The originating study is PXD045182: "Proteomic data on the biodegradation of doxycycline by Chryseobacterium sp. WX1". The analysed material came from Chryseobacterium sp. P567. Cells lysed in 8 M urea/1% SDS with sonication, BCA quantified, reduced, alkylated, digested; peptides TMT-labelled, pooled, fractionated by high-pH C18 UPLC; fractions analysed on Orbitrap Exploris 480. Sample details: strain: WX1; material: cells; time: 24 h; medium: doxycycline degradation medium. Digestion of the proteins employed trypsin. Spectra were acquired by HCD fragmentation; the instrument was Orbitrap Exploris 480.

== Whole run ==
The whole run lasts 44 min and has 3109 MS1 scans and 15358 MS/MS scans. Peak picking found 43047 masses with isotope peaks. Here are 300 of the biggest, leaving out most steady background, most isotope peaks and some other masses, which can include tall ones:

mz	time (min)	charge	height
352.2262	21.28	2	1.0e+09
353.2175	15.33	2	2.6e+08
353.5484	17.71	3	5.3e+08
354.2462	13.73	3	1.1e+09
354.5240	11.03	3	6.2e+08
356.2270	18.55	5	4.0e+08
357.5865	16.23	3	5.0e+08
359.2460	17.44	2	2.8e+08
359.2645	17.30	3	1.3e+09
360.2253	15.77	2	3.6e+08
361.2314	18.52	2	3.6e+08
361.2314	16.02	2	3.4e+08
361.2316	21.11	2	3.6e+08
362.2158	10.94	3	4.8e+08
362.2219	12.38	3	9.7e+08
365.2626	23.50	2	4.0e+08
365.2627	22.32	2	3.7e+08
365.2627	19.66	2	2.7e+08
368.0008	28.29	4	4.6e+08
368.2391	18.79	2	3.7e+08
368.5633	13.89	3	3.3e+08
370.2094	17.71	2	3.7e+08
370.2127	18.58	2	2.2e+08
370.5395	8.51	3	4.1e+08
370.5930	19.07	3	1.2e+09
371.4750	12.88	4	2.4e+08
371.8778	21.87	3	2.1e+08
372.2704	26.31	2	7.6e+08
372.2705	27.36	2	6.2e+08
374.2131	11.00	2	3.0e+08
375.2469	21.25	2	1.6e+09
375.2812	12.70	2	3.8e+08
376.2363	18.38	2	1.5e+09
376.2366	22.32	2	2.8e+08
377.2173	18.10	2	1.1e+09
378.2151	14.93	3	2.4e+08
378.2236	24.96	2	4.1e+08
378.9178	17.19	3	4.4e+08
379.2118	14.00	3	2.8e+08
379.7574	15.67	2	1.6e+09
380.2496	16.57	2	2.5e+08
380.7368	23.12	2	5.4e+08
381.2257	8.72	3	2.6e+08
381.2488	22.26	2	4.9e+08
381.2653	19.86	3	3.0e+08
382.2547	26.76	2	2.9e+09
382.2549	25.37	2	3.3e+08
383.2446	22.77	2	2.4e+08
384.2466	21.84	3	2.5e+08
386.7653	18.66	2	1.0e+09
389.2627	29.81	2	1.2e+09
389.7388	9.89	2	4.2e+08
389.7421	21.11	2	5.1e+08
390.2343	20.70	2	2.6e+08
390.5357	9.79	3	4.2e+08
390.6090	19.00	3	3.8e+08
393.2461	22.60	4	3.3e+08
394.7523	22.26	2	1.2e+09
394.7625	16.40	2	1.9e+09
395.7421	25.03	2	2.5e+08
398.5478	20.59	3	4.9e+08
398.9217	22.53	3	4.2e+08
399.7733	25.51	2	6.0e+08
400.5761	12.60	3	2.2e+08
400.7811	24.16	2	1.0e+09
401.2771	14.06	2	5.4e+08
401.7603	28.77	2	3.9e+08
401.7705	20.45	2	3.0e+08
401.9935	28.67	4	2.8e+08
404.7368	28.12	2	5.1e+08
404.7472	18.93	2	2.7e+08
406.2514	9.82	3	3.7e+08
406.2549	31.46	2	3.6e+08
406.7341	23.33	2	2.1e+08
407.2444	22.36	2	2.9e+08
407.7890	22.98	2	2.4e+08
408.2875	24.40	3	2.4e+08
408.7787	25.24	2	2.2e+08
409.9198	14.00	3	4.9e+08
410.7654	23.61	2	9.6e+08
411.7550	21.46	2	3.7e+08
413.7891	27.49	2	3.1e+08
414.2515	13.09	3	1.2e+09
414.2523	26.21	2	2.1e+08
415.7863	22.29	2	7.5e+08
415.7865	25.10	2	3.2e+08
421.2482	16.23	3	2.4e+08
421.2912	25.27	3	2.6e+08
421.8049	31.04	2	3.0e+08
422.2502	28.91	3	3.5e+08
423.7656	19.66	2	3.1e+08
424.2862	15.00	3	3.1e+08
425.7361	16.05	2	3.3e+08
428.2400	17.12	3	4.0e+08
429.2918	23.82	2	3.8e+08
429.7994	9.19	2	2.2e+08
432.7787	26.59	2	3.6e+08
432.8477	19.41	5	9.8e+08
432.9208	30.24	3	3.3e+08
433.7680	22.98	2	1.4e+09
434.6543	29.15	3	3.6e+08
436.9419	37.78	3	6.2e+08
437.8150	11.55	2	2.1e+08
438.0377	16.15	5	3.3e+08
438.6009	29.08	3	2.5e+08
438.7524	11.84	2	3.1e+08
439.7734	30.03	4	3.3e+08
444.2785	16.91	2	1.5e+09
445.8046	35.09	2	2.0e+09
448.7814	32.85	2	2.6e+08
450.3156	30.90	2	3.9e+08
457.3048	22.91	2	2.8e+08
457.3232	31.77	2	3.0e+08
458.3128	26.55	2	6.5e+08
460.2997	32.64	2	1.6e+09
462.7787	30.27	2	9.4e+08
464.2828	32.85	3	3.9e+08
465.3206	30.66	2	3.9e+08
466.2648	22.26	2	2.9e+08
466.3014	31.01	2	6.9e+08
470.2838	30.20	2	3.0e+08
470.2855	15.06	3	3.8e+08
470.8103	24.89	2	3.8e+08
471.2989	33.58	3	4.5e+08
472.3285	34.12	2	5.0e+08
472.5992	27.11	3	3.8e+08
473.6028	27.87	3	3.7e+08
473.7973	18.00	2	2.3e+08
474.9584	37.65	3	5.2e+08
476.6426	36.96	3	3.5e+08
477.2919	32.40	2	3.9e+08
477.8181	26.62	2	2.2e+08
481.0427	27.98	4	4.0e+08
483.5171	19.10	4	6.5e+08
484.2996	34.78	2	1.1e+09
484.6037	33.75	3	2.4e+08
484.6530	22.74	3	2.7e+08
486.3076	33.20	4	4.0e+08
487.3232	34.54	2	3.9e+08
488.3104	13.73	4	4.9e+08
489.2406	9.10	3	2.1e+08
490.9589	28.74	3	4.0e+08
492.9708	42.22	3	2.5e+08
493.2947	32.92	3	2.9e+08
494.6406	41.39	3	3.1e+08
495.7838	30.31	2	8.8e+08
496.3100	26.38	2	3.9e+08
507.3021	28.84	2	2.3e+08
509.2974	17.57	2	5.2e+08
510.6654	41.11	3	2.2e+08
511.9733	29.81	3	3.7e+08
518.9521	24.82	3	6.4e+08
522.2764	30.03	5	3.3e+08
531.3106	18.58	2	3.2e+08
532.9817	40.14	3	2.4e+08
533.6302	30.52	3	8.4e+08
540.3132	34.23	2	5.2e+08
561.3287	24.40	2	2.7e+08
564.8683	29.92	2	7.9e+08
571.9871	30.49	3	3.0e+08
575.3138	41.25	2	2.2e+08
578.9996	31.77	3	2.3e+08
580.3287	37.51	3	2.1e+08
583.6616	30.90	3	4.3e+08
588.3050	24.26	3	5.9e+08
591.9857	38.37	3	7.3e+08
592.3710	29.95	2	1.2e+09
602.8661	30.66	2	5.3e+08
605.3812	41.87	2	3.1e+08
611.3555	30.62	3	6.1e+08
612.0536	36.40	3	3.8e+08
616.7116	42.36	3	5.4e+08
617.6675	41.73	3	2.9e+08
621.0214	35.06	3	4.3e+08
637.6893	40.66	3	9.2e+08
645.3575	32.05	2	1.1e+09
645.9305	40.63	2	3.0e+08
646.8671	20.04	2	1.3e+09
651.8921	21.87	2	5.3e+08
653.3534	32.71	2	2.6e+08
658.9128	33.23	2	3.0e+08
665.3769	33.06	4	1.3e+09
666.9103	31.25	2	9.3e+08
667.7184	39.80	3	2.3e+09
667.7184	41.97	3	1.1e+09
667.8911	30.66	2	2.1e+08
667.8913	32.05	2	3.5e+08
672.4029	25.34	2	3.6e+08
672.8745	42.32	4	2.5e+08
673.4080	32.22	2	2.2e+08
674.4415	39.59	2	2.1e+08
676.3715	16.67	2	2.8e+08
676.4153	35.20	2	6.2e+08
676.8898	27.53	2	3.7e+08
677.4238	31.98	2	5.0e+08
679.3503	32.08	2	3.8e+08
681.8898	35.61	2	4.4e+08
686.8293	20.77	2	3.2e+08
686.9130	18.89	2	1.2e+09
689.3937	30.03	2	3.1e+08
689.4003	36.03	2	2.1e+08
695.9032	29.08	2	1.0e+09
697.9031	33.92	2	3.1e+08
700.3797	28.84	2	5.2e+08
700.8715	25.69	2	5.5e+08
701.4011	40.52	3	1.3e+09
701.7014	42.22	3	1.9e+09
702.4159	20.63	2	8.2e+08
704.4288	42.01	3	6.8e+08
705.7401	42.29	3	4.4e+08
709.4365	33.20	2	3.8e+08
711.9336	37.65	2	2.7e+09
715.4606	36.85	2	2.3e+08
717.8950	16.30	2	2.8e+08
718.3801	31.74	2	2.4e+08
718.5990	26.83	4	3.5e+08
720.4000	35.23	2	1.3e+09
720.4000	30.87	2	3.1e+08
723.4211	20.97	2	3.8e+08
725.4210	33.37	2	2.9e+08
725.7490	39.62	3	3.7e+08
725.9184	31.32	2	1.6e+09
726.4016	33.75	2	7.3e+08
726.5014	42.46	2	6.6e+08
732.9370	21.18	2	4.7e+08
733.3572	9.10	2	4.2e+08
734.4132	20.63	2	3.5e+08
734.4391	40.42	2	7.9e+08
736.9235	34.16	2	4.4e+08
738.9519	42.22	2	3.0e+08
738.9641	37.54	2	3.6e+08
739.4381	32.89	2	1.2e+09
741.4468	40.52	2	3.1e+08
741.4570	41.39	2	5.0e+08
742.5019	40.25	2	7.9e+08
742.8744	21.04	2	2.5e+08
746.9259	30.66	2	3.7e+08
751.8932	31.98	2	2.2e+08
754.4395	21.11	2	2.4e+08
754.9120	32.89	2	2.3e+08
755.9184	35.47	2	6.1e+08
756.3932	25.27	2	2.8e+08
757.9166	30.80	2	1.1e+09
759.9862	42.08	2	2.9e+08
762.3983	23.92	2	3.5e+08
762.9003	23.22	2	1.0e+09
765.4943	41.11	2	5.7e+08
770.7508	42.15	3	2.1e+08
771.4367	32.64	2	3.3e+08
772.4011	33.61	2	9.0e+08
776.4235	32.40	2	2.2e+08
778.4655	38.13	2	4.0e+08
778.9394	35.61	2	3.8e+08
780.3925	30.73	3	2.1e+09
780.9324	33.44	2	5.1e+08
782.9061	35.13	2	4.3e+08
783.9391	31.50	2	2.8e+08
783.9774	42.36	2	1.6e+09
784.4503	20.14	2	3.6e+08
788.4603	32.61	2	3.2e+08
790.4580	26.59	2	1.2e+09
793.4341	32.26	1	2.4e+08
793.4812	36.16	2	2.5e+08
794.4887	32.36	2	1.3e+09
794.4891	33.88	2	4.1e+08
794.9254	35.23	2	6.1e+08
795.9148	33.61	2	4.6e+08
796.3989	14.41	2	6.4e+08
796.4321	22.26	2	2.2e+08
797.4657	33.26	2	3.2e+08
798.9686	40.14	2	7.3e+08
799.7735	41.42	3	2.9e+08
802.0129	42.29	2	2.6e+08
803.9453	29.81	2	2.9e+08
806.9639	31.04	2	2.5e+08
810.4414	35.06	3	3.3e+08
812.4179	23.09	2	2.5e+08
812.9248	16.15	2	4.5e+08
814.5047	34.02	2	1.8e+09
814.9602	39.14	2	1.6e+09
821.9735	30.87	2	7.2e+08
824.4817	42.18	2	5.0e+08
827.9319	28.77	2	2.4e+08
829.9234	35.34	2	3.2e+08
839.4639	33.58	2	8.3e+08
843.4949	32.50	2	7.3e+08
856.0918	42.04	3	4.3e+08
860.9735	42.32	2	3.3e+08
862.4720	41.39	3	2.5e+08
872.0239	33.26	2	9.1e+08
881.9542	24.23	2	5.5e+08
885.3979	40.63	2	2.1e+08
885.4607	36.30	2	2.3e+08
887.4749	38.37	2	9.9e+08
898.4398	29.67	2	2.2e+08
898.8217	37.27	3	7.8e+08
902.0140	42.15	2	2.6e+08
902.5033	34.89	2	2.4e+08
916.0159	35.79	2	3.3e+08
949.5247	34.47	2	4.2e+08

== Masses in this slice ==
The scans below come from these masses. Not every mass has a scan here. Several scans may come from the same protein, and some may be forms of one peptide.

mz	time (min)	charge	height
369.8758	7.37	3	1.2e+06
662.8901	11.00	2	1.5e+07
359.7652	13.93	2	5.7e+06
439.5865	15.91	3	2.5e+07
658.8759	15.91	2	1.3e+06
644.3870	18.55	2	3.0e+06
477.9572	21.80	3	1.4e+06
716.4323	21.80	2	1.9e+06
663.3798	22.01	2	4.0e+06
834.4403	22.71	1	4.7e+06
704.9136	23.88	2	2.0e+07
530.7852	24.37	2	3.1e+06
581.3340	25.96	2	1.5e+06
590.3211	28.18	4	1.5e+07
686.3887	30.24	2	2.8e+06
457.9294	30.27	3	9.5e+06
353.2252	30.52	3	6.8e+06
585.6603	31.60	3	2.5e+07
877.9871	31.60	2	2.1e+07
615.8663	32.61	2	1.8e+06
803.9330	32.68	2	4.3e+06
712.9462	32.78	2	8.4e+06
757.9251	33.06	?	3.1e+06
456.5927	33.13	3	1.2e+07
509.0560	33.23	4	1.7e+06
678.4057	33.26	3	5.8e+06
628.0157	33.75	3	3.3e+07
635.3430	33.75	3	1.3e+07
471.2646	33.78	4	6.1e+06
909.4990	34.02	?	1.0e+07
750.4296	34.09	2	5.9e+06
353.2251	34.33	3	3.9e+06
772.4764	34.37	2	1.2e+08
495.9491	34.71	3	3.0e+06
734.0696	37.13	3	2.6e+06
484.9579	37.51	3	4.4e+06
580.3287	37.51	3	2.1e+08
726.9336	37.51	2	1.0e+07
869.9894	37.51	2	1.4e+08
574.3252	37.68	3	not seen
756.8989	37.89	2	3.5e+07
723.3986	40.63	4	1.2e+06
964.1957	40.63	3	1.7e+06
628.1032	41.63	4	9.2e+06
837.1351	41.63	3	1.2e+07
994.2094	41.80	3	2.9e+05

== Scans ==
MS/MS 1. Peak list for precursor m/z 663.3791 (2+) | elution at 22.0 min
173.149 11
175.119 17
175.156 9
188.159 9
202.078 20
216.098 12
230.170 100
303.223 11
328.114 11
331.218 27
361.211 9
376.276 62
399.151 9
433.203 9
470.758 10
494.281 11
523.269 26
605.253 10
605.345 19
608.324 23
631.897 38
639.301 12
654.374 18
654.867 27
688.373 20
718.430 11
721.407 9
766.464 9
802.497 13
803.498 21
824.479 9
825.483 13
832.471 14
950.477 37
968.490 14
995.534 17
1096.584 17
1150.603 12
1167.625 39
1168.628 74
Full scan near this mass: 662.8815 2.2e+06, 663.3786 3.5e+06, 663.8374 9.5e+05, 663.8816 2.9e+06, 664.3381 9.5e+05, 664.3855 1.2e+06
Assignment: (+229.16)-TYNLNDK(+229.16), firm, 98%
Peak assignments:
y1: 376.28
y3: 605.35
y4: 718.43
y5: 832.47
y6: 995.53
b1: 331.22
b2: 494.28
b3: 608.32
b4: 721.41
b6: 950.48
a1: 303.22
precursor-18(2+): 654.37
precursor-17(2+): 654.87
intact tag: 230.17

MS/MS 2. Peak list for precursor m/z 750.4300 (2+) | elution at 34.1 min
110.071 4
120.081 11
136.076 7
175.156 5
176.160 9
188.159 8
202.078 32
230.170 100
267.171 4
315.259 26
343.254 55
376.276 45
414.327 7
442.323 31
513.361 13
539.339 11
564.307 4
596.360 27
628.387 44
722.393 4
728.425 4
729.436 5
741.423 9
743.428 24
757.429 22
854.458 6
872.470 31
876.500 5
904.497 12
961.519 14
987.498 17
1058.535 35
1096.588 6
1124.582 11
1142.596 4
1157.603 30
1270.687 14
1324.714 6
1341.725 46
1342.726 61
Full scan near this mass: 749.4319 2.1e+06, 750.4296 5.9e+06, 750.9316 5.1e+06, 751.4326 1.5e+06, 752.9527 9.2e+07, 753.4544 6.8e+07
Assignment: (+229.16)-LVADEFGYK(+229.16), firm, 99%
Peak assignments:
y1: 376.28
y2: 539.34
y3: 596.36
y4: 743.43
y5: 872.47
y6: 987.50
y7: 1058.54
y8: 1157.60
b1: 343.25
b2: 442.32
b3: 513.36
b4: 628.39
b5: 757.43
b6: 904.50
b7: 961.52
b8: 1124.58
y5-18: 854.46
a1: 315.26
a2: 414.33
a5: 729.44
a6: 876.50
a8: 1096.59
precursor-18(2+): 741.42
immonium F: 120.08
immonium Y: 136.08
intact tag: 230.17

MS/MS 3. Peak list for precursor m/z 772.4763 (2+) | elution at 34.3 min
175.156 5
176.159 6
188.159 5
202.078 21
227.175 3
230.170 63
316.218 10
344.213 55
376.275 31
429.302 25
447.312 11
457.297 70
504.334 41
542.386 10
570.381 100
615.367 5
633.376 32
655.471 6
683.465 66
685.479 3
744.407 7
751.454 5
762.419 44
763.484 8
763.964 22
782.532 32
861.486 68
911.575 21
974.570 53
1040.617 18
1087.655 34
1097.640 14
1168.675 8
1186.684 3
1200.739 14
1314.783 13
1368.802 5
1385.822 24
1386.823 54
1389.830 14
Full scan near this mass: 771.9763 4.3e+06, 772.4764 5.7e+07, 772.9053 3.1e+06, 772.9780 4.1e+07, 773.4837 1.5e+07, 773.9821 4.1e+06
Assignment: (+229.16)-NLLIVEEGAK(+229.16), firm, 99%
Peak assignments:
y1: 376.28
y2: 447.31
y3: 504.33
y4: 633.38
y5: 762.42
y6: 861.49
y7: 974.57
y8: 1087.66
y9: 1200.74
b1: 344.21
b2: 457.30
b3: 570.38
b4: 683.47
b5: 782.53
b6: 911.58
b7: 1040.62
b8: 1097.64
b9: 1168.68
y4-18: 615.37
y5-18: 744.41
a1: 316.22
a2: 429.30
a3: 542.39
a4: 655.47
precursor-17(2+): 763.96
LL internal: 227.18
intact tag: 230.17

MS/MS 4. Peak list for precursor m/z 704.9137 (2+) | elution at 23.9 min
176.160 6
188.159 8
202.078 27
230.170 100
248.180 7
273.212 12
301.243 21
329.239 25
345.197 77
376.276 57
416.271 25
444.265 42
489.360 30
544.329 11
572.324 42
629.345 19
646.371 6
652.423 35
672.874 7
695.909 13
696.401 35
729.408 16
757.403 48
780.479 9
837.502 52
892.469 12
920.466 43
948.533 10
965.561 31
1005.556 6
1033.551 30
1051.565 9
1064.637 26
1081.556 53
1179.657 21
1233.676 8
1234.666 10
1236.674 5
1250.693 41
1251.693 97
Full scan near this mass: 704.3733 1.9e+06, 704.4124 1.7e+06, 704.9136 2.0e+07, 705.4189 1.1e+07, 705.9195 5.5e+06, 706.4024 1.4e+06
Assignment: (+229.16)-DVQGQYLK(+229.16), firm, 99%
Peak assignments:
y1: 376.28
y2: 489.36
y3: 652.42
y4: 780.48
y5: 837.50
y6: 965.56
y7: 1064.64
b1: 345.20
b2: 444.27
b3: 572.32
b4: 629.35
b5: 757.40
b6: 920.47
b7: 1033.55
y6-17: 948.53
a2: 416.27
a3: 544.33
a5: 729.41
a6: 892.47
a7: 1005.56
precursor-18(2+): 695.91
precursor-17(2+): 696.40
intact tag: 230.17

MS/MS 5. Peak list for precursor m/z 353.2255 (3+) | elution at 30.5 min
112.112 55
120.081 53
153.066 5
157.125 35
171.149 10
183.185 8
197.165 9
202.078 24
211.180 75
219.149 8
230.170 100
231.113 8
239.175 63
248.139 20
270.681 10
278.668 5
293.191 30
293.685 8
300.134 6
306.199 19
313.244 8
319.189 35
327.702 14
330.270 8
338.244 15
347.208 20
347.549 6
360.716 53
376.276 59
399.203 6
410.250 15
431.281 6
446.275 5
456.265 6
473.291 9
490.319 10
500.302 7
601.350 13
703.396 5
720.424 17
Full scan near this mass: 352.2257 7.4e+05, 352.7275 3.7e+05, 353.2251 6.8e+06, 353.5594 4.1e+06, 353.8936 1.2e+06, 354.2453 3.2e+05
Assignment: none found

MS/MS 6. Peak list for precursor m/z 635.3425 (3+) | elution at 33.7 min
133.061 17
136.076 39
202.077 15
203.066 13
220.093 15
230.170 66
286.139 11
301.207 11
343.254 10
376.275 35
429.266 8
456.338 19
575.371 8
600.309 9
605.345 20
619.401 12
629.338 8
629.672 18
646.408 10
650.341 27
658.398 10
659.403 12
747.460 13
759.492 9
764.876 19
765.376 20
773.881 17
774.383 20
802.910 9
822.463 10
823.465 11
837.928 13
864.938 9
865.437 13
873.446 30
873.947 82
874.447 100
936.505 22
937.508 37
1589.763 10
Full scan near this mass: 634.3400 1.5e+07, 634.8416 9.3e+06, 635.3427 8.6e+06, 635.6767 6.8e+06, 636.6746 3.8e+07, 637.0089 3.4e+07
Assignment: (+229.16)-AQASVLSLYDNDK(+229.16) with a sodium ion in place of a proton (+21.982 Da); the site is not settled, speculative, 25%; alternatively something else, fair, 75%
Peak assignments:
y1: 376.28
y3: 605.35
b1: 301.21
b2: 429.27
y9-18(2+): 650.34
precursor-18(3+): 629.34
precursor-17(3+): 629.67
immonium Y: 136.08
intact tag: 230.17

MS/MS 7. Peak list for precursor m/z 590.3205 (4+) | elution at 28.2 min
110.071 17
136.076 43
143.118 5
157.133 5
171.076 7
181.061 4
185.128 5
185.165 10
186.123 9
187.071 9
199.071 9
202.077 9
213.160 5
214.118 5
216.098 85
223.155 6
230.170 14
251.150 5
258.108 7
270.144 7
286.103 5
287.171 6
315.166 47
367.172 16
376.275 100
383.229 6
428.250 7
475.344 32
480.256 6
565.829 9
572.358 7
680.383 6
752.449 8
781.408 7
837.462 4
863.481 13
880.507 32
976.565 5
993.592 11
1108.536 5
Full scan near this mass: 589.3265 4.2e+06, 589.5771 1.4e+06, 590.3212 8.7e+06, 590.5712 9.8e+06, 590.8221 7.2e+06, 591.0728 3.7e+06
Assignment: TNVIAGESGGITQHIGAYNVK(+229.16), firm, 99%
Peak assignments:
y1: 376.28
y2: 475.34
y4: 752.45
y6: 880.51
y7: 993.59
y8(2+): 565.83
y10(2+): 680.38
y14(2+): 837.46
b2: 216.10
b3: 315.17
b4: 428.25
y3-17: 572.36
y6-17: 863.48
y7-17: 976.57
b2-17: 199.07
a3: 287.17
IA-28 internal: 157.13
IA internal: 185.13
VI-28 internal: 185.17
NV-28 internal: 186.12
GE internal: 187.07
VI internal: 213.16
NV internal: 214.12
HI-28 internal: 223.16
HI internal: 251.15
AGE internal: 258.11
TQH internal: 367.17
ITQH internal: 480.26
immonium H: 110.07
immonium Y: 136.08
intact tag: 230.17

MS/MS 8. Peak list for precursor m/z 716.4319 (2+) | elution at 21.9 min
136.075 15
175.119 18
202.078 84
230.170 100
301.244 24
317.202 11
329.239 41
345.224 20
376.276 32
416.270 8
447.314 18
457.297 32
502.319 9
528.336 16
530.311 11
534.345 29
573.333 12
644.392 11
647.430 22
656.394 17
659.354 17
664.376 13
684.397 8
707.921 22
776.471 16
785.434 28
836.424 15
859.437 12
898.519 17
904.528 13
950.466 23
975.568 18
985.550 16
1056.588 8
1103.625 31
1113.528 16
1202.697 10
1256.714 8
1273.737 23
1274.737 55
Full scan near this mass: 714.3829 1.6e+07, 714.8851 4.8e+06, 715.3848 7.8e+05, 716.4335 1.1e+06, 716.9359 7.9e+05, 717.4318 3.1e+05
Assignment: (+229.16)-VQAQEISAK(+229.16), firm, 99%
Peak assignments:
y1: 376.28
y2: 447.31
y3: 534.35
y4: 647.43
y5: 776.47
y6: 904.53
y7: 975.57
y8: 1103.63
b1: 329.24
b2: 457.30
b3: 528.34
b4: 656.39
b5: 785.43
b6: 898.52
b7: 985.55
b8: 1056.59
a1: 301.24
precursor-17(2+): 707.92
intact tag: 230.17

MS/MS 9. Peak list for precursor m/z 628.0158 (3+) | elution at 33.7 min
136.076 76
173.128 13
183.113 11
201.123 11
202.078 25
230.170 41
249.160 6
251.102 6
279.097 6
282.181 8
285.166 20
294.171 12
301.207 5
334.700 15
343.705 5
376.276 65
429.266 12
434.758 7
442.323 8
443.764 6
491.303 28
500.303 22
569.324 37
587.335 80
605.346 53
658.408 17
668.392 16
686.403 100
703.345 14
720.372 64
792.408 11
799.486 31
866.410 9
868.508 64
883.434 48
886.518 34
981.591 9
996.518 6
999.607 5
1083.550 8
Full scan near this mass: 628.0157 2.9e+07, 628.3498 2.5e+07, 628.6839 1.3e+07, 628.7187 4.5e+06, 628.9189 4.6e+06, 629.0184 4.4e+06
Assignment: (+229.16)-AQASVLSLYDNDK(+229.16), firm, 99%
Peak assignments:
y1: 376.28
y2: 491.30
y3: 605.35
y4: 720.37
y5: 883.43
y6: 996.52
y7: 1083.55
b1: 301.21
b2: 429.27
b3: 500.30
b4: 587.34
b5: 686.40
b6: 799.49
b7: 886.52
b8: 999.61
y3-18(2+): 294.17
y4-17: 703.35
y5-17: 866.41
b4-18: 569.32
b5-18: 668.39
b7-18: 868.51
b8-18: 981.59
a5: 658.41
LS-28 internal: 173.13
LS-18 internal: 183.11
LS internal: 201.12
YD-28 internal: 251.10
YD internal: 279.10
immonium Y: 136.08
intact tag: 230.17

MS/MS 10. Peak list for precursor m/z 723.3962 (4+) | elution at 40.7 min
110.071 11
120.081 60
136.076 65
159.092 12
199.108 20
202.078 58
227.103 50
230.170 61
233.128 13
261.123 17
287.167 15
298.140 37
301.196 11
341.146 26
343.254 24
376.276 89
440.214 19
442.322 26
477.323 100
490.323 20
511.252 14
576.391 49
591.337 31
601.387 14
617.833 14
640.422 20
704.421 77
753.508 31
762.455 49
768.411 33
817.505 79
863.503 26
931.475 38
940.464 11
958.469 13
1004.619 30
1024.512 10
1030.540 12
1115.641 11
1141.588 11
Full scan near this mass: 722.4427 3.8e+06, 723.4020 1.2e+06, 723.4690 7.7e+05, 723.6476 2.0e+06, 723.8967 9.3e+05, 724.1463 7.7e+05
Assignment: (+229.16)-M(+15.99)ITIIPEAPENVAAFNATGEVTK(+229.16), good, 90%
Peak assignments:
y1: 376.28
y2: 477.32
y3: 576.39
y5: 762.46
y6: 863.50
b3: 591.34
b4: 704.42
b5: 817.51
b4-64: 640.42
b5-64: 753.51
PE-28 internal: 199.11
PE internal: 227.10
PEA internal: 298.14
PEN internal: 341.15
PENV internal: 440.21
PENVA internal: 511.25
immonium F: 120.08
intact tag: 230.17

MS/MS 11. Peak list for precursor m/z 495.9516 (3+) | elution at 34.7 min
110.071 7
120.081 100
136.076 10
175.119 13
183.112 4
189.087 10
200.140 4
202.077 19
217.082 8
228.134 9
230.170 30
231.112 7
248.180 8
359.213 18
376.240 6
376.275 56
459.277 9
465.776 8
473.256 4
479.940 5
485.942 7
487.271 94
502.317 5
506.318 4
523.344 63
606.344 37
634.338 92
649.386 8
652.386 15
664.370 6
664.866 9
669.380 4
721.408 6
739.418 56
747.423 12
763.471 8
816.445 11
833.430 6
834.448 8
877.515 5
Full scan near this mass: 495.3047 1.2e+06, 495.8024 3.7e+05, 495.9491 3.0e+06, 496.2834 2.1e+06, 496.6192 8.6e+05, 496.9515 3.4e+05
Assignment: (+229.16)-EQFISEFK(+229.16), firm, 99%
Peak assignments:
y1: 376.28
y2: 523.34
y3: 652.39
y4: 739.42
b1: 359.21
b2: 487.27
b3: 634.34
b4: 747.42
b5: 834.45
y2-17: 506.32
y4-18: 721.41
b5-18: 816.45
a2: 459.28
a3: 606.34
SE-28 internal: 189.09
SE internal: 217.08
immonium F: 120.08
intact tag: 230.17

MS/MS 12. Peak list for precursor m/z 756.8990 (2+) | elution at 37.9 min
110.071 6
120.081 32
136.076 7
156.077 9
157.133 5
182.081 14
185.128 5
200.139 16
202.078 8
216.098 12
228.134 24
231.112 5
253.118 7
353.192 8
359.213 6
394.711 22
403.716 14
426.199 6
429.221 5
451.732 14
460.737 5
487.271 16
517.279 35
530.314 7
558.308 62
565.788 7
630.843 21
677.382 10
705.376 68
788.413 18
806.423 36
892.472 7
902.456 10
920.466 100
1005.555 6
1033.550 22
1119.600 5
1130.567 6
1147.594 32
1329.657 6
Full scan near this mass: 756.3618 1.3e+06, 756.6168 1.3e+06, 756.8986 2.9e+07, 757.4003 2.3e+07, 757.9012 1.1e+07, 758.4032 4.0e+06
Assignment: (+229.16)-EQAFTNLNLAY, firm, 99%
Peak assignments:
y1: 182.08
y2: 253.12
b1: 359.21
b2: 487.27
b3: 558.31
b4: 705.38
b5: 806.42
b6: 920.47
b7: 1033.55
b8: 1147.59
b5-18: 788.41
b6-18: 902.46
b8-17: 1130.57
a3: 530.31
a4: 677.38
a6: 892.47
a7: 1005.56
a8: 1119.60
LA-28 internal: 157.13
LA internal: 185.13
NL-28 internal: 200.14
TN internal: 216.10
NL internal: 228.13
immonium F: 120.08
immonium Y: 136.08

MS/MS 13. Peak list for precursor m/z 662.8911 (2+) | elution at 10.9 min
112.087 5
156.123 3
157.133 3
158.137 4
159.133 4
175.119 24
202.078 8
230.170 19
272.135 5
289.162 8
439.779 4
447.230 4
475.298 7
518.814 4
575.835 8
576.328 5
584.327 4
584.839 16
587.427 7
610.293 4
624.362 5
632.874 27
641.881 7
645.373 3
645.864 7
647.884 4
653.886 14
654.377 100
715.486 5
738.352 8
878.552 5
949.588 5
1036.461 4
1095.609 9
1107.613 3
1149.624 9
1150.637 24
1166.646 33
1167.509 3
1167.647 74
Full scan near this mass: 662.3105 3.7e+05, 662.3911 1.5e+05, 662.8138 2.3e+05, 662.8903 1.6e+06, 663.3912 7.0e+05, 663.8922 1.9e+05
Assignment: (+229.16)-K(+229.16)QYASNR, firm, 99%
Peak assignments:
y1: 175.12
y2: 289.16
y4: 447.23
y5: 610.29
y6: 738.35
b1: 587.43
b2: 715.49
b3: 878.55
b4: 949.59
b4(2+): 475.30
b5(2+): 518.81
b6(2+): 575.84
y2-17: 272.14
precursor-18(2+): 653.89
precursor-17(2+): 654.38
immonium R-17: 112.09
intact tag: 230.17

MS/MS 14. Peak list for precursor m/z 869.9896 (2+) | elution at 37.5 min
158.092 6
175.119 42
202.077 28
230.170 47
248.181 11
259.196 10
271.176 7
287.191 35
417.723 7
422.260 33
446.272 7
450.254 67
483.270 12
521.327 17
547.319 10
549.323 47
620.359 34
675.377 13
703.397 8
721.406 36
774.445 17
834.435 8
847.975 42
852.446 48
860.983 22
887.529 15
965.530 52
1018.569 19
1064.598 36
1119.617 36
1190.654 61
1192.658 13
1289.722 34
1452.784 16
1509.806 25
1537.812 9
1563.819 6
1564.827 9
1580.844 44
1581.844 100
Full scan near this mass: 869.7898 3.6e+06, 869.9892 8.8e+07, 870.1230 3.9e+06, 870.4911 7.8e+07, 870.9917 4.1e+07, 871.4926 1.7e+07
Assignment: (+229.16)-GYVATMLVQTGTLR, firm, 99%
Peak assignments:
y1: 175.12
y4: 446.27
y5: 547.32
y6: 675.38
y7: 774.45
y8: 887.53
y9: 1018.57
y10: 1119.62
y11: 1190.65
y12: 1289.72
y13: 1452.78
b1: 287.19
b2: 450.25
b3: 549.32
b4: 620.36
b5: 721.41
b6: 852.45
b7: 965.53
b8: 1064.60
b9: 1192.66
y1-17: 158.09
y2-17: 271.18
b5-18: 703.40
b6-18: 834.44
a1: 259.20
a2: 422.26
a3: 521.33
precursor-18(2+): 860.98
intact tag: 230.17

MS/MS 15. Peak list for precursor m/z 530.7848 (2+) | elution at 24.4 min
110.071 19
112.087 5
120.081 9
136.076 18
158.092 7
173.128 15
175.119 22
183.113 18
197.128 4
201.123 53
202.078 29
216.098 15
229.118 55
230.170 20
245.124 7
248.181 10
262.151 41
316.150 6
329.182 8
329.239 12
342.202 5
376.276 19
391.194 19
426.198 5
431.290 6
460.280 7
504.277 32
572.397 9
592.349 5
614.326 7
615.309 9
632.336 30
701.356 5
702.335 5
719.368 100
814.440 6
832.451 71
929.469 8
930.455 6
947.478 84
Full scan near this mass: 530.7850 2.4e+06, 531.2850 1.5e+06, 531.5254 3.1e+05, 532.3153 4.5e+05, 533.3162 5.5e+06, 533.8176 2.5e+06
Assignment: IDLSQIESR, firm, 99%
Peak assignments:
y1: 175.12
y2: 262.15
y3: 391.19
y4: 504.28
y5: 632.34
y6: 719.37
y7: 832.45
y8: 947.48
b2: 229.12
b3: 342.20
y1-17: 158.09
y2-17: 245.12
y5-18: 614.33
y5-17: 615.31
y6-18: 701.36
y6-17: 702.34
y7-18: 814.44
y8-18: 929.47
y8-17: 930.46
a2: 201.12
SQ internal: 216.10
DLS internal: 316.15
LSQ internal: 329.18
immonium R-17: 112.09

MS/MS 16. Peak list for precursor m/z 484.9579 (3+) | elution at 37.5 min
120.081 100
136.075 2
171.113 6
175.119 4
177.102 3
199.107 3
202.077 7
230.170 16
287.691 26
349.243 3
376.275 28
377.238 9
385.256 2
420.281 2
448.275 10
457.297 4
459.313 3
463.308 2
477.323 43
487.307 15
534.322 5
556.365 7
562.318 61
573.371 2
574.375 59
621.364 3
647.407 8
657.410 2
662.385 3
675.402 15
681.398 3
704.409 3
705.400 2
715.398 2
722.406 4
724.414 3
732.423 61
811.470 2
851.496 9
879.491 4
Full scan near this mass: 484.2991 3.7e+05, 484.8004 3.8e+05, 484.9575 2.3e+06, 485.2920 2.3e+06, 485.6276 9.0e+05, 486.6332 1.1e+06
Assignment: (+229.16)-FANLGFPTK(+229.16), firm, 99%
Peak assignments:
y1: 376.28
y2: 477.32
y3: 574.38
y3(2+): 287.69
b1: 377.24
b2: 448.28
b3: 562.32
b4: 675.40
b5: 732.42
b6: 879.49
y2-18: 459.31
y3-18: 556.37
b5-17: 715.40
a1: 349.24
a2: 420.28
a3: 534.32
a4: 647.41
a6: 851.50
LG internal: 171.11
PT internal: 199.11
immonium F: 120.08
intact tag: 230.17

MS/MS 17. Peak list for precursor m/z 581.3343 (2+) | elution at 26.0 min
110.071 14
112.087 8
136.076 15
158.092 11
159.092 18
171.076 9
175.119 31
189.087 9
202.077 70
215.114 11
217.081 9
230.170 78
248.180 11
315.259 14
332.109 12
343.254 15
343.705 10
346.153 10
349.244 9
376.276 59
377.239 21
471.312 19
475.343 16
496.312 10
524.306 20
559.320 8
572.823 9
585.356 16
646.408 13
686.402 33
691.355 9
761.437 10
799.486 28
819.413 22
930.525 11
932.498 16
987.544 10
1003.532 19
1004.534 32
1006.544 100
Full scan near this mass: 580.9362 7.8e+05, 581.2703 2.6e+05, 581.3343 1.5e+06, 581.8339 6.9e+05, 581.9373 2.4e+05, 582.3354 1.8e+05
Assignment: (+229.16)-LQNTLMGR, firm, 99%
Peak assignments:
y1: 175.12
y6: 691.36
y7: 819.41
b1: 343.25
b2: 471.31
b3: 585.36
b4: 686.40
b5: 799.49
b6: 930.53
b7: 987.54
y1-17: 158.09
y2-17: 215.11
y3-17: 346.15
a1: 315.26
precursor-17(2+): 572.82
immonium R-17: 112.09
intact tag: 230.17

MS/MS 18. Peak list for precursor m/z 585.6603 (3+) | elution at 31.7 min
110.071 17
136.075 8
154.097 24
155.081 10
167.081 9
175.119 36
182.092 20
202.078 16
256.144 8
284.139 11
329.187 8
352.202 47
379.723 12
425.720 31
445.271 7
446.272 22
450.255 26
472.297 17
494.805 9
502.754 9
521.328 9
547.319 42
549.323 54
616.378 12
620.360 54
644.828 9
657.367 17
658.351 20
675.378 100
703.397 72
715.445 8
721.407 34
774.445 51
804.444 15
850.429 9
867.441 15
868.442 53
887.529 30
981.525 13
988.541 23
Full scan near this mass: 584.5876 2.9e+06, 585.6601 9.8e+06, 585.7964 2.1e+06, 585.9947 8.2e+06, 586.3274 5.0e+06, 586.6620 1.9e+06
Relative to scan 14, the neutral mass is about 15.99 Da heavier. Shared peaks include that scan's b4, b5, y1, y4, y5, y6, y7 and y8. Shifted by that mass: that scan's b6 to 868.44, b7 to 981.53.
Assignment: (+229.16)-GYVATM(+15.99)LVQTGTLR, firm, 99%
Peak assignments:
y1: 175.12
y4: 446.27
y5: 547.32
y6: 675.38
y7: 774.45
y8: 887.53
b2: 450.26
b3: 549.32
b4: 620.36
b5: 721.41
b6: 868.44
b7: 981.53
y6-18: 657.37
y6-17: 658.35
y6-18(2+): 329.19
b5-18: 703.40
b6-64: 804.44
b6-18: 850.43
a3: 521.33
immonium Y: 136.08

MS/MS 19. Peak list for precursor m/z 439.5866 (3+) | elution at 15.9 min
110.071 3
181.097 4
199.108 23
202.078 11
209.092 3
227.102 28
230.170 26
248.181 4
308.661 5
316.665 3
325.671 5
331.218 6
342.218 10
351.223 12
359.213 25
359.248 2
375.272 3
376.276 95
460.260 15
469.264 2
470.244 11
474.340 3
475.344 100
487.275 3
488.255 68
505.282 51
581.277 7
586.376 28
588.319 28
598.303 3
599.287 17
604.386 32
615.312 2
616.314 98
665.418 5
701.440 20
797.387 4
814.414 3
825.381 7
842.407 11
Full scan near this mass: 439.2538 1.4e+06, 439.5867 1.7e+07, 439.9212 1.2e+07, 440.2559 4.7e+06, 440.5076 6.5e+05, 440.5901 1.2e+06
Assignment: (+229.16)-EEQPEVK(+229.16), firm, 99%
Peak assignments:
y1: 376.28
y2: 475.34
y3: 604.39
y4: 701.44
y4(2+): 351.22
b1: 359.21
b2: 488.26
b3: 616.31
b5: 842.41
y1-17: 359.25
y3-18: 586.38
y4-18(2+): 342.22
b2-18: 470.24
b3-18: 598.30
b3-17: 599.29
b5-17: 825.38
a1: 331.22
a2: 460.26
a3: 588.32
a5: 814.41
PE-28 internal: 199.11
PE-18 internal: 209.09
PE internal: 227.10
intact tag: 230.17

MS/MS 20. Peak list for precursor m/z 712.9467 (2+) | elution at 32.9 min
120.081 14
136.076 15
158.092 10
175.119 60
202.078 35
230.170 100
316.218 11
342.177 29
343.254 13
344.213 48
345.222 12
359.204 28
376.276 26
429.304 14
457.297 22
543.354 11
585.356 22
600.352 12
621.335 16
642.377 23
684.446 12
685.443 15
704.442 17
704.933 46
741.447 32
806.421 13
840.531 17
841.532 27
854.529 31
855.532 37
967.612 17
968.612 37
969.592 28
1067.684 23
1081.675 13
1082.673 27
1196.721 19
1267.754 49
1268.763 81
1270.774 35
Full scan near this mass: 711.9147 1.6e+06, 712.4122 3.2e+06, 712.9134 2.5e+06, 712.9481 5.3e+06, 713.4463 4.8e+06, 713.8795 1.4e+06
Assignment: (+229.16)-NLQGVIIVPSR, good, 90%
Peak assignments:
y1: 175.12
y3: 359.20
y6: 684.45
y8: 840.53
y10: 1081.68
b1: 344.21
b2: 457.30
b3: 585.36
b4: 642.38
b5: 741.45
b6: 854.53
b7: 967.61
y1-17: 158.09
y3-17: 342.18
a1: 316.22
a2: 429.30
intact tag: 230.17

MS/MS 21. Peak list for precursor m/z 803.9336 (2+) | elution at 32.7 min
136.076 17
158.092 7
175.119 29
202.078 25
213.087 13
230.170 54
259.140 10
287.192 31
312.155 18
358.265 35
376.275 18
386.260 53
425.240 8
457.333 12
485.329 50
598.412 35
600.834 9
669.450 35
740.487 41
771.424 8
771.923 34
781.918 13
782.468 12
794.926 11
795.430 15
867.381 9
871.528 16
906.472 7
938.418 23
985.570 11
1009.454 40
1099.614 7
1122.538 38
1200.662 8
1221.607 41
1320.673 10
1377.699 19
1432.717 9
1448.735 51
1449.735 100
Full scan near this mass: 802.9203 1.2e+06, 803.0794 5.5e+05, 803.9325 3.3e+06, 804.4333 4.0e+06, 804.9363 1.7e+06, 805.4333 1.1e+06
Assignment: (+229.16)-GVVLAAMNNTMTR, firm, 99%
Peak assignments:
y1: 175.12
y7: 867.38
y8: 938.42
y9: 1009.45
y10: 1122.54
y11: 1221.61
y12: 1320.67
b1: 287.19
b2: 386.26
b3: 485.33
b4: 598.41
b5: 669.45
b6: 740.49
b7: 871.53
b8: 985.57
b9: 1099.61
b10: 1200.66
y1-17: 158.09
y2-17: 259.14
a2: 358.27
a3: 457.33
precursor-18(2+): 794.93
intact tag: 230.17
precursor-18(2+) isotope: 795.43

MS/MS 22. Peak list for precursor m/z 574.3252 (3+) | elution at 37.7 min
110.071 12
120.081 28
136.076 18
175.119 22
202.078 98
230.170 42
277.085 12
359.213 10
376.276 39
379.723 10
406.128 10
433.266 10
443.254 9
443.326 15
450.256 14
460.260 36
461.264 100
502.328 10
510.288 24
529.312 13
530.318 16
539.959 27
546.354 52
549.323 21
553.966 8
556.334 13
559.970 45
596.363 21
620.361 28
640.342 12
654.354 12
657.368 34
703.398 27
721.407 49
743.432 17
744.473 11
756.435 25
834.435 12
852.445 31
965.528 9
Assignment: (+229.16)-GYVATMLVQTGT(-18.01)LR, tentative, 45%; alternatively (+229.16)-GYVATMLVQT(-18.01)GTLR, tentative, 45%
Peak assignments for the leading candidate:
y1: 175.12
y5: 529.31
y6: 657.37
y7: 756.44
b2: 450.26
b3: 549.32
b4: 620.36
b5: 721.41
b6: 852.45
b7: 965.53
y6-17: 640.34
b5-18: 703.40
b6-18: 834.44
immonium Y: 136.08
intact tag: 230.17

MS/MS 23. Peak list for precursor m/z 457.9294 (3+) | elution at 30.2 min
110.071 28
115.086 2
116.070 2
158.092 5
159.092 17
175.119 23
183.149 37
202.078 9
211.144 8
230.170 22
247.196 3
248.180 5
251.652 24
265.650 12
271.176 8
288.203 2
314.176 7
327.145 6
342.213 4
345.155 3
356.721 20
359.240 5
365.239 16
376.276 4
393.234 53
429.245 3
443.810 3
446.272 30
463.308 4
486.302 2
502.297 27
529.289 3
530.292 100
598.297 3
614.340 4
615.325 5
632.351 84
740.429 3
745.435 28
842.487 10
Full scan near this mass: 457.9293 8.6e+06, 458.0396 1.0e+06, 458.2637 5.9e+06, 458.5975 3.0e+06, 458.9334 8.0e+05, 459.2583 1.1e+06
Assignment: (+229.16)-YHPLWSALR, firm, 99%
Peak assignments:
y1: 175.12
y2: 288.20
y3: 359.24
y4: 446.27
y5: 632.35
y6: 745.44
y7: 842.49
b1: 393.23
b2: 530.29
b2(2+): 265.65
b3(2+): 314.18
b4: 740.43
y1-17: 158.09
y2-17: 271.18
y3-17: 342.21
y4-17: 429.25
y5-18: 614.34
y5-17: 615.33
a1: 365.24
a2: 502.30
PL-28 internal: 183.15
PL internal: 211.14
WSA-18 internal: 327.15
WSA internal: 345.16
immonium H: 110.07
immonium W: 159.09
intact tag: 230.17

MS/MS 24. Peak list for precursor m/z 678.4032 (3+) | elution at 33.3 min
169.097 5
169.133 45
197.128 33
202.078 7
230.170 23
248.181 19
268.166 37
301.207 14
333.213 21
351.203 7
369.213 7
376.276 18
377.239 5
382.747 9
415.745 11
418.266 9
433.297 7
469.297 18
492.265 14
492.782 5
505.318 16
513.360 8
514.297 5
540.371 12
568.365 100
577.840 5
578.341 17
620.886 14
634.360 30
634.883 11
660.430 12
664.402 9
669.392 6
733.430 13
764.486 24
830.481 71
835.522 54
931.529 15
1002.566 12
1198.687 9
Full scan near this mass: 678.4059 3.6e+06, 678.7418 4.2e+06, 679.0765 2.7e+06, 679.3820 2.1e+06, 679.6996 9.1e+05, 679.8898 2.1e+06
Assignment: (+229.16)-APAVPVAPVATPVEEK(+229.16), firm, 99%
Peak assignments:
y1: 376.28
y2: 505.32
y3: 634.36
y4: 733.43
y5: 830.48
y5(2+): 415.75
y6: 931.53
y7: 1002.57
y9: 1198.69
y15(3+): 578.34
b1: 301.21
b3: 469.30
b4: 568.37
b6: 764.49
b7: 835.52
y7-18(2+): 492.78
a4: 540.37
PA internal: 169.10
VP-28 internal: 169.13
VP internal: 197.13
PAV internal: 268.17
PVAT internal: 369.21
intact tag: 230.17

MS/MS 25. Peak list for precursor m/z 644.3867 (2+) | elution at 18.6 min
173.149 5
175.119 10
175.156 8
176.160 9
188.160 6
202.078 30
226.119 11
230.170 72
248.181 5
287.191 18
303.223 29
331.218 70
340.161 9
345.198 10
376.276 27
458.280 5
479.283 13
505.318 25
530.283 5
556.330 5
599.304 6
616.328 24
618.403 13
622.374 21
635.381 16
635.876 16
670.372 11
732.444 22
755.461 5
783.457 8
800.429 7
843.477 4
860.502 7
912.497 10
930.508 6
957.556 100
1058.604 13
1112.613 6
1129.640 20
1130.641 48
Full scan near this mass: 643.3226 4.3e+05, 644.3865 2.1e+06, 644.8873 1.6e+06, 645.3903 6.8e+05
Assignment: (+229.16)-TPQNIEK(+229.16), good, 95%
Peak assignments:
y1: 376.28
y2: 505.32
y3: 618.40
y4: 732.44
y5: 860.50
y6: 957.56
y6(2+): 479.28
b1: 331.22
b3: 556.33
b4: 670.37
b5: 783.46
b6: 912.50
y5-17: 843.48
a1: 303.22
a5: 755.46
precursor-18(2+): 635.38
precursor-17(2+): 635.88
PQ internal: 226.12
PQN internal: 340.16
intact tag: 230.17

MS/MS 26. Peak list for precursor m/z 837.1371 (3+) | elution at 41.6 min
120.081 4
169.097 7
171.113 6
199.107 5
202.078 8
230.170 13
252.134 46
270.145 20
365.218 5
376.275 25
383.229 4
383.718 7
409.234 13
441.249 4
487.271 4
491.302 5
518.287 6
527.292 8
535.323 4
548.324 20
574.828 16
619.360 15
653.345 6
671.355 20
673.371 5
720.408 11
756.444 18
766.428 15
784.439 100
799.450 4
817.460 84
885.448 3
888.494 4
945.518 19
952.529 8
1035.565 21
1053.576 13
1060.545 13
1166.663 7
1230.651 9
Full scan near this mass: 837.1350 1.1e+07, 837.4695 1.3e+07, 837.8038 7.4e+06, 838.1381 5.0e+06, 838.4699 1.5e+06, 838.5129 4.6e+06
Assignment: (+229.16)-EAGPSIPATILGLDGAPTAGDK(+229.16), firm, 99%
Peak assignments:
y1: 376.28
y2: 491.30
y3: 548.32
y4: 619.36
y5: 720.41
y6: 817.46
y6(2+): 409.23
y7: 888.49
y8: 945.52
y9: 1060.55
y11: 1230.65
b3: 487.27
b5: 671.36
b6: 784.44
b8: 952.53
b9: 1053.58
b10: 1166.66
y6-18: 799.45
b5-18: 653.35
b6-18: 766.43
b9-18: 1035.57
a6: 756.44
PA internal: 169.10
LG internal: 171.11
PT internal: 199.11
PAT-18 internal: 252.13
PAT internal: 270.15
IPAT internal: 383.23
intact tag: 230.17

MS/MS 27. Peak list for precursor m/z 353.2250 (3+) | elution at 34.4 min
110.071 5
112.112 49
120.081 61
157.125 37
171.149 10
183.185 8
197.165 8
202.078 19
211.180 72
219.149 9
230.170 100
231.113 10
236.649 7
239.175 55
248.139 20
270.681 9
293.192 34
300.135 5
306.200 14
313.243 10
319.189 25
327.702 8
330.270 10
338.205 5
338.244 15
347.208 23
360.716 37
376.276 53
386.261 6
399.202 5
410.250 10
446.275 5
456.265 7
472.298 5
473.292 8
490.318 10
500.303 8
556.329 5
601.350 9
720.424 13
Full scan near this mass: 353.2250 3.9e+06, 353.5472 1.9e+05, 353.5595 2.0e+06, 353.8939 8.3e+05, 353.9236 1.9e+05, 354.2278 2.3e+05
Assignment: none found

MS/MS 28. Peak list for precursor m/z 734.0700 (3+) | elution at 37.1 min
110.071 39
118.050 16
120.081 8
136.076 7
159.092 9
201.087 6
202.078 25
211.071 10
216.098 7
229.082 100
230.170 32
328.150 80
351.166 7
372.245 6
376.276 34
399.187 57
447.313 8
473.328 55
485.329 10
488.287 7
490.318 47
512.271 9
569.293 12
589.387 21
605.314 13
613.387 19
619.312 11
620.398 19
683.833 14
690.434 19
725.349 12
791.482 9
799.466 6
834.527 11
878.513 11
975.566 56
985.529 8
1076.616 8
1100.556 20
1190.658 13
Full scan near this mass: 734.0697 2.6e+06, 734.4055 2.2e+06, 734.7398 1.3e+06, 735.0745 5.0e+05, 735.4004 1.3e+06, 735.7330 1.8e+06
Assignment: (+229.16)-AALQWADDHETLFPK(+229.16), good, 90%
Peak assignments:
y1: 376.28
y2: 473.33
y3: 620.40
y5: 834.53
b2: 372.25
b3: 485.33
b4: 613.39
b5: 799.47
b7: 985.53
b8: 1100.56
b9(2+): 619.31
b10(2+): 683.83
b11-18(2+): 725.35
immonium H: 110.07
immonium F: 120.08
immonium W: 159.09
intact tag: 230.17

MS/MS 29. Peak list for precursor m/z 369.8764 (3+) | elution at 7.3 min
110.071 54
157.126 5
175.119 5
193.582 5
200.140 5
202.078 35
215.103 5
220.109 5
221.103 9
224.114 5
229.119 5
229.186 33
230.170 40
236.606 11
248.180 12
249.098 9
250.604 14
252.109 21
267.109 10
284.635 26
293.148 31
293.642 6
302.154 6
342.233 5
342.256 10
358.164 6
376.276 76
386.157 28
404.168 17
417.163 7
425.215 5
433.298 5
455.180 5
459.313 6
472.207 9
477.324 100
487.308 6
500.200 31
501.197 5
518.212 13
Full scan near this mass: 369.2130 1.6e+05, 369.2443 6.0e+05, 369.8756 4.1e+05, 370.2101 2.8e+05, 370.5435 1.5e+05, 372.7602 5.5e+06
Assignment: EHHNITK(+229.16), firm, 99%
Peak assignments:
y1: 376.28
y2: 477.32
b2: 267.11
b3: 404.17
b4: 518.21
y2-18: 459.31
b2-18: 249.10
b3-18: 386.16
b3-18(2+): 193.58
b4-18: 500.20
b4-18(2+): 250.60
b6-17(2+): 358.16
HN-28 internal: 224.11
HN internal: 252.11
immonium H: 110.07
intact tag: 230.17

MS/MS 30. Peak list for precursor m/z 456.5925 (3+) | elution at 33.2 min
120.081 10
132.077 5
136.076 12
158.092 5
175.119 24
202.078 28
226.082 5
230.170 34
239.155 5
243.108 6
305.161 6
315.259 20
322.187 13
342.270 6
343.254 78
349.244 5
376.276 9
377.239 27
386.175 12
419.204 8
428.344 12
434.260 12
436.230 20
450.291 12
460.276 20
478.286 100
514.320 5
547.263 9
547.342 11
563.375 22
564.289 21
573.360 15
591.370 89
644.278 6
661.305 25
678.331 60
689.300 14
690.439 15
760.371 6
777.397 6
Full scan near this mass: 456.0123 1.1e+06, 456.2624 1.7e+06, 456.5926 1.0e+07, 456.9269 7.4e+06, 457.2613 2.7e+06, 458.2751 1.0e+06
Assignment: (+229.16)-FTLVNQNFR, firm, 99%
Peak assignments:
y1: 175.12
y2: 322.19
y3: 436.23
y4: 564.29
y5: 678.33
y6: 777.40
b1: 377.24
b2: 478.29
b3: 591.37
b4: 690.44
y1-17: 158.09
y2-17: 305.16
y3-17: 419.20
y4-17: 547.26
y5-17: 661.31
y6-17: 760.37
b2-18: 460.28
b3-18: 573.36
a1: 349.24
a2: 450.29
a3: 563.38
NQ internal: 243.11
immonium F: 120.08
intact tag: 230.17

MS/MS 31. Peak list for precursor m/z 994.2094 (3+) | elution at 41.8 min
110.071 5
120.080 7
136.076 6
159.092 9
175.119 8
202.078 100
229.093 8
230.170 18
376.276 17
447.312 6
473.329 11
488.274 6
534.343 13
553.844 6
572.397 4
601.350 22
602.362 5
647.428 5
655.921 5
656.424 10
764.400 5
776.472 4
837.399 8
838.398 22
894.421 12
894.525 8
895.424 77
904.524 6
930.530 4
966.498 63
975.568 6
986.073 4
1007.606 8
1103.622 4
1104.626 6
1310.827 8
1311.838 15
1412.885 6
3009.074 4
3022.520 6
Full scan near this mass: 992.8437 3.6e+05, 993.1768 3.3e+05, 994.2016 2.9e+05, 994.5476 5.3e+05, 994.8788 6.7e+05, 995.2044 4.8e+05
Compared with scan 8, the neutral mass is about 1548.76 Da heavier. Shared peaks include scan 8's y1, y2, y3, y4, y5, y6, y7 and y8.
Assignment: (+229.16)-SGLNPPVLVEEWGGNVQAQEISAK(+229.16), good, 90%
Peak assignments:
y1: 376.28
y2: 447.31
y3: 534.34
y4: 647.43
y5: 776.47
y6: 904.52
y7: 975.57
y8: 1103.62
b4: 601.35
b7: 894.53
b8: 1007.61
immonium W: 159.09
intact tag: 230.17
y8 isotope: 1104.63

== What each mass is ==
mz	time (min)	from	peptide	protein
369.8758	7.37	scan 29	EHHNITK(+229.16)	sufD
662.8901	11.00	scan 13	(+229.16)-K(+229.16)QYASNR	a variant or close relative of 4Fe-4S dicluster domain-containing protein (A0A411DRM4)
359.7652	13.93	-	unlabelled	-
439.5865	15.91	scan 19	(+229.16)-EEQPEVK(+229.16)	infB
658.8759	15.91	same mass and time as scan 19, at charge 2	(+229.16)-EEQPEVK(+229.16)	infB
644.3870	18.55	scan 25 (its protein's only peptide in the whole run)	(+229.16)-TPQNIEK(+229.16)	PASTA domain-containing protein (A0A411DSC3) (rests on one peptide)
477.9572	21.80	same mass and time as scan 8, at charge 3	(+229.16)-VQAQEISAK(+229.16)	infB
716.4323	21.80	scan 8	(+229.16)-VQAQEISAK(+229.16)	infB
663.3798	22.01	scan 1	(+229.16)-TYNLNDK(+229.16)	4Fe-4S dicluster domain-containing protein (A0A411DRM4)
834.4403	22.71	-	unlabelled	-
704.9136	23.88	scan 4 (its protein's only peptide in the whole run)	(+229.16)-DVQGQYLK(+229.16)	Uncharacterized protein (A0A411DNK4) (rests on one peptide)
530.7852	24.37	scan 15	IDLSQIESR	infB
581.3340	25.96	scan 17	(+229.16)-LQNTLMGR	4Fe-4S dicluster domain-containing protein (A0A411DRM4)
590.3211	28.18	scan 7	TNVIAGESGGITQHIGAYNVK(+229.16)	infB
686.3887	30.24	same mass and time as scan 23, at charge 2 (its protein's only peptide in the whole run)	(+229.16)-YHPLWSALR	DNA topoisomerase IB (A0A411DJ05) (rests on one peptide)
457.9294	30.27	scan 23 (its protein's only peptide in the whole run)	(+229.16)-YHPLWSALR	DNA topoisomerase IB (A0A411DJ05) (rests on one peptide)
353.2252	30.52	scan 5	unlabelled	-
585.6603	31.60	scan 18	(+229.16)-GYVATM(+15.99)LVQTGTLR	infB
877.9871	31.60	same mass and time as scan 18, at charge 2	(+229.16)-GYVATM(+15.99)LVQTGTLR	infB
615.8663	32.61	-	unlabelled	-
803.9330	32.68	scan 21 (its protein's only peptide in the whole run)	(+229.16)-GVVLAAMNNTMTR	T9SS type A sorting domain-containing protein (A0A411DSU6) (rests on one peptide)
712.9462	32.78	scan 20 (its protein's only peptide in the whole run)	(+229.16)-NLQGVIIVPSR	Uncharacterized protein (A0AAJ1VND4) (rests on one peptide)
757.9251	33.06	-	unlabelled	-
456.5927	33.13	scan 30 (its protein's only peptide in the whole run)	(+229.16)-FTLVNQNFR	rsmH (rests on one peptide)
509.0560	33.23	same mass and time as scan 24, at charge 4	(+229.16)-APAVPVAPVATPVEEK(+229.16)	infB
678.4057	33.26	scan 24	(+229.16)-APAVPVAPVATPVEEK(+229.16)	infB
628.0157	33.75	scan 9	(+229.16)-AQASVLSLYDNDK(+229.16)	4Fe-4S dicluster domain-containing protein (A0A411DRM4)
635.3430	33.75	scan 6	(+229.16)-AQASVLSLYDNDK(+229.16), carrying a sodium ion in place of a proton (+21.982 Da) at an undetermined site (only a guess)	4Fe-4S dicluster domain-containing protein (A0A411DRM4), if the peptide is right
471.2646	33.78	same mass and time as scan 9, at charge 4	(+229.16)-AQASVLSLYDNDK(+229.16)	4Fe-4S dicluster domain-containing protein (A0A411DRM4)
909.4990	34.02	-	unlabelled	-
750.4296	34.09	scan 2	(+229.16)-LVADEFGYK(+229.16)	infB
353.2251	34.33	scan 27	unlabelled	-
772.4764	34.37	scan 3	(+229.16)-NLLIVEEGAK(+229.16)	sufD
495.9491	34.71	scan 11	(+229.16)-EQFISEFK(+229.16)	Methyltransferase domain-containing protein (A0A411DTG7)
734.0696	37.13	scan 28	(+229.16)-AALQWADDHETLFPK(+229.16)	Methyltransferase domain-containing protein (A0A411DTG7)
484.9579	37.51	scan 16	(+229.16)-FANLGFPTK(+229.16)	sufD
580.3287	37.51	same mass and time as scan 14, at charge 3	(+229.16)-GYVATMLVQTGTLR	infB
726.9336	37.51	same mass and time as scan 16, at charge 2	(+229.16)-FANLGFPTK(+229.16)	sufD
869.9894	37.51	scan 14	(+229.16)-GYVATMLVQTGTLR	infB
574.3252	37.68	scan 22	(+229.16)-GYVATMLVQTGT(-18.01)LR (site uncertain)	infB
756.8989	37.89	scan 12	(+229.16)-EQAFTNLNLAY	sufD
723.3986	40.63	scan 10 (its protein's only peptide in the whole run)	(+229.16)-M(+15.99)ITIIPEAPENVAAFNATGEVTK(+229.16)	STAS/SEC14 domain-containing protein (A0A4U8W1Y2) (rests on one peptide)
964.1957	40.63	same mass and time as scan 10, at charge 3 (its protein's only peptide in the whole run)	(+229.16)-M(+15.99)ITIIPEAPENVAAFNATGEVTK(+229.16)	STAS/SEC14 domain-containing protein (A0A4U8W1Y2) (rests on one peptide)
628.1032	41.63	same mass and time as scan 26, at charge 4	(+229.16)-EAGPSIPATILGLDGAPTAGDK(+229.16)	infB
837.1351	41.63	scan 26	(+229.16)-EAGPSIPATILGLDGAPTAGDK(+229.16)	infB
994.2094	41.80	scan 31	(+229.16)-SGLNPPVLVEEWGGNVQAQEISAK(+229.16)	infB

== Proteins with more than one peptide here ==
- Scans 1, 9, 13 and 17: 4 peptides of 4Fe-4S dicluster domain-containing protein (EU348_18225, A0A411DRM4, Chryseobacterium indologenes) or of its close relatives. Scan 6 may belong here too.
- Scans 2, 7, 8, 14, 15, 18, 19, 22, 24, 26 and 31: 9 peptides of Translation initiation factor IF-2 (infB, A0A411DR33, Chryseobacterium indologenes). These scans cover residues 115-130, 137-143, 157-165, 452-460, 510-530, 612-635, 678-691 and 718-739 of its 989 residues.
- Scans 3, 12, 16 and 29: 4 peptides of Fe-S cluster assembly protein SufD (sufD, A0A411DU65, Chryseobacterium indologenes). These scans cover residues 34-42, 66-72, 136-146 and 184-193 of its 435 residues.
- Scans 11 and 28: 2 peptides of Methyltransferase domain-containing protein (EU348_21900, A0A411DTG7, Chryseobacterium indologenes). These scans cover residues 102-116 and 222-229 of its 255 residues.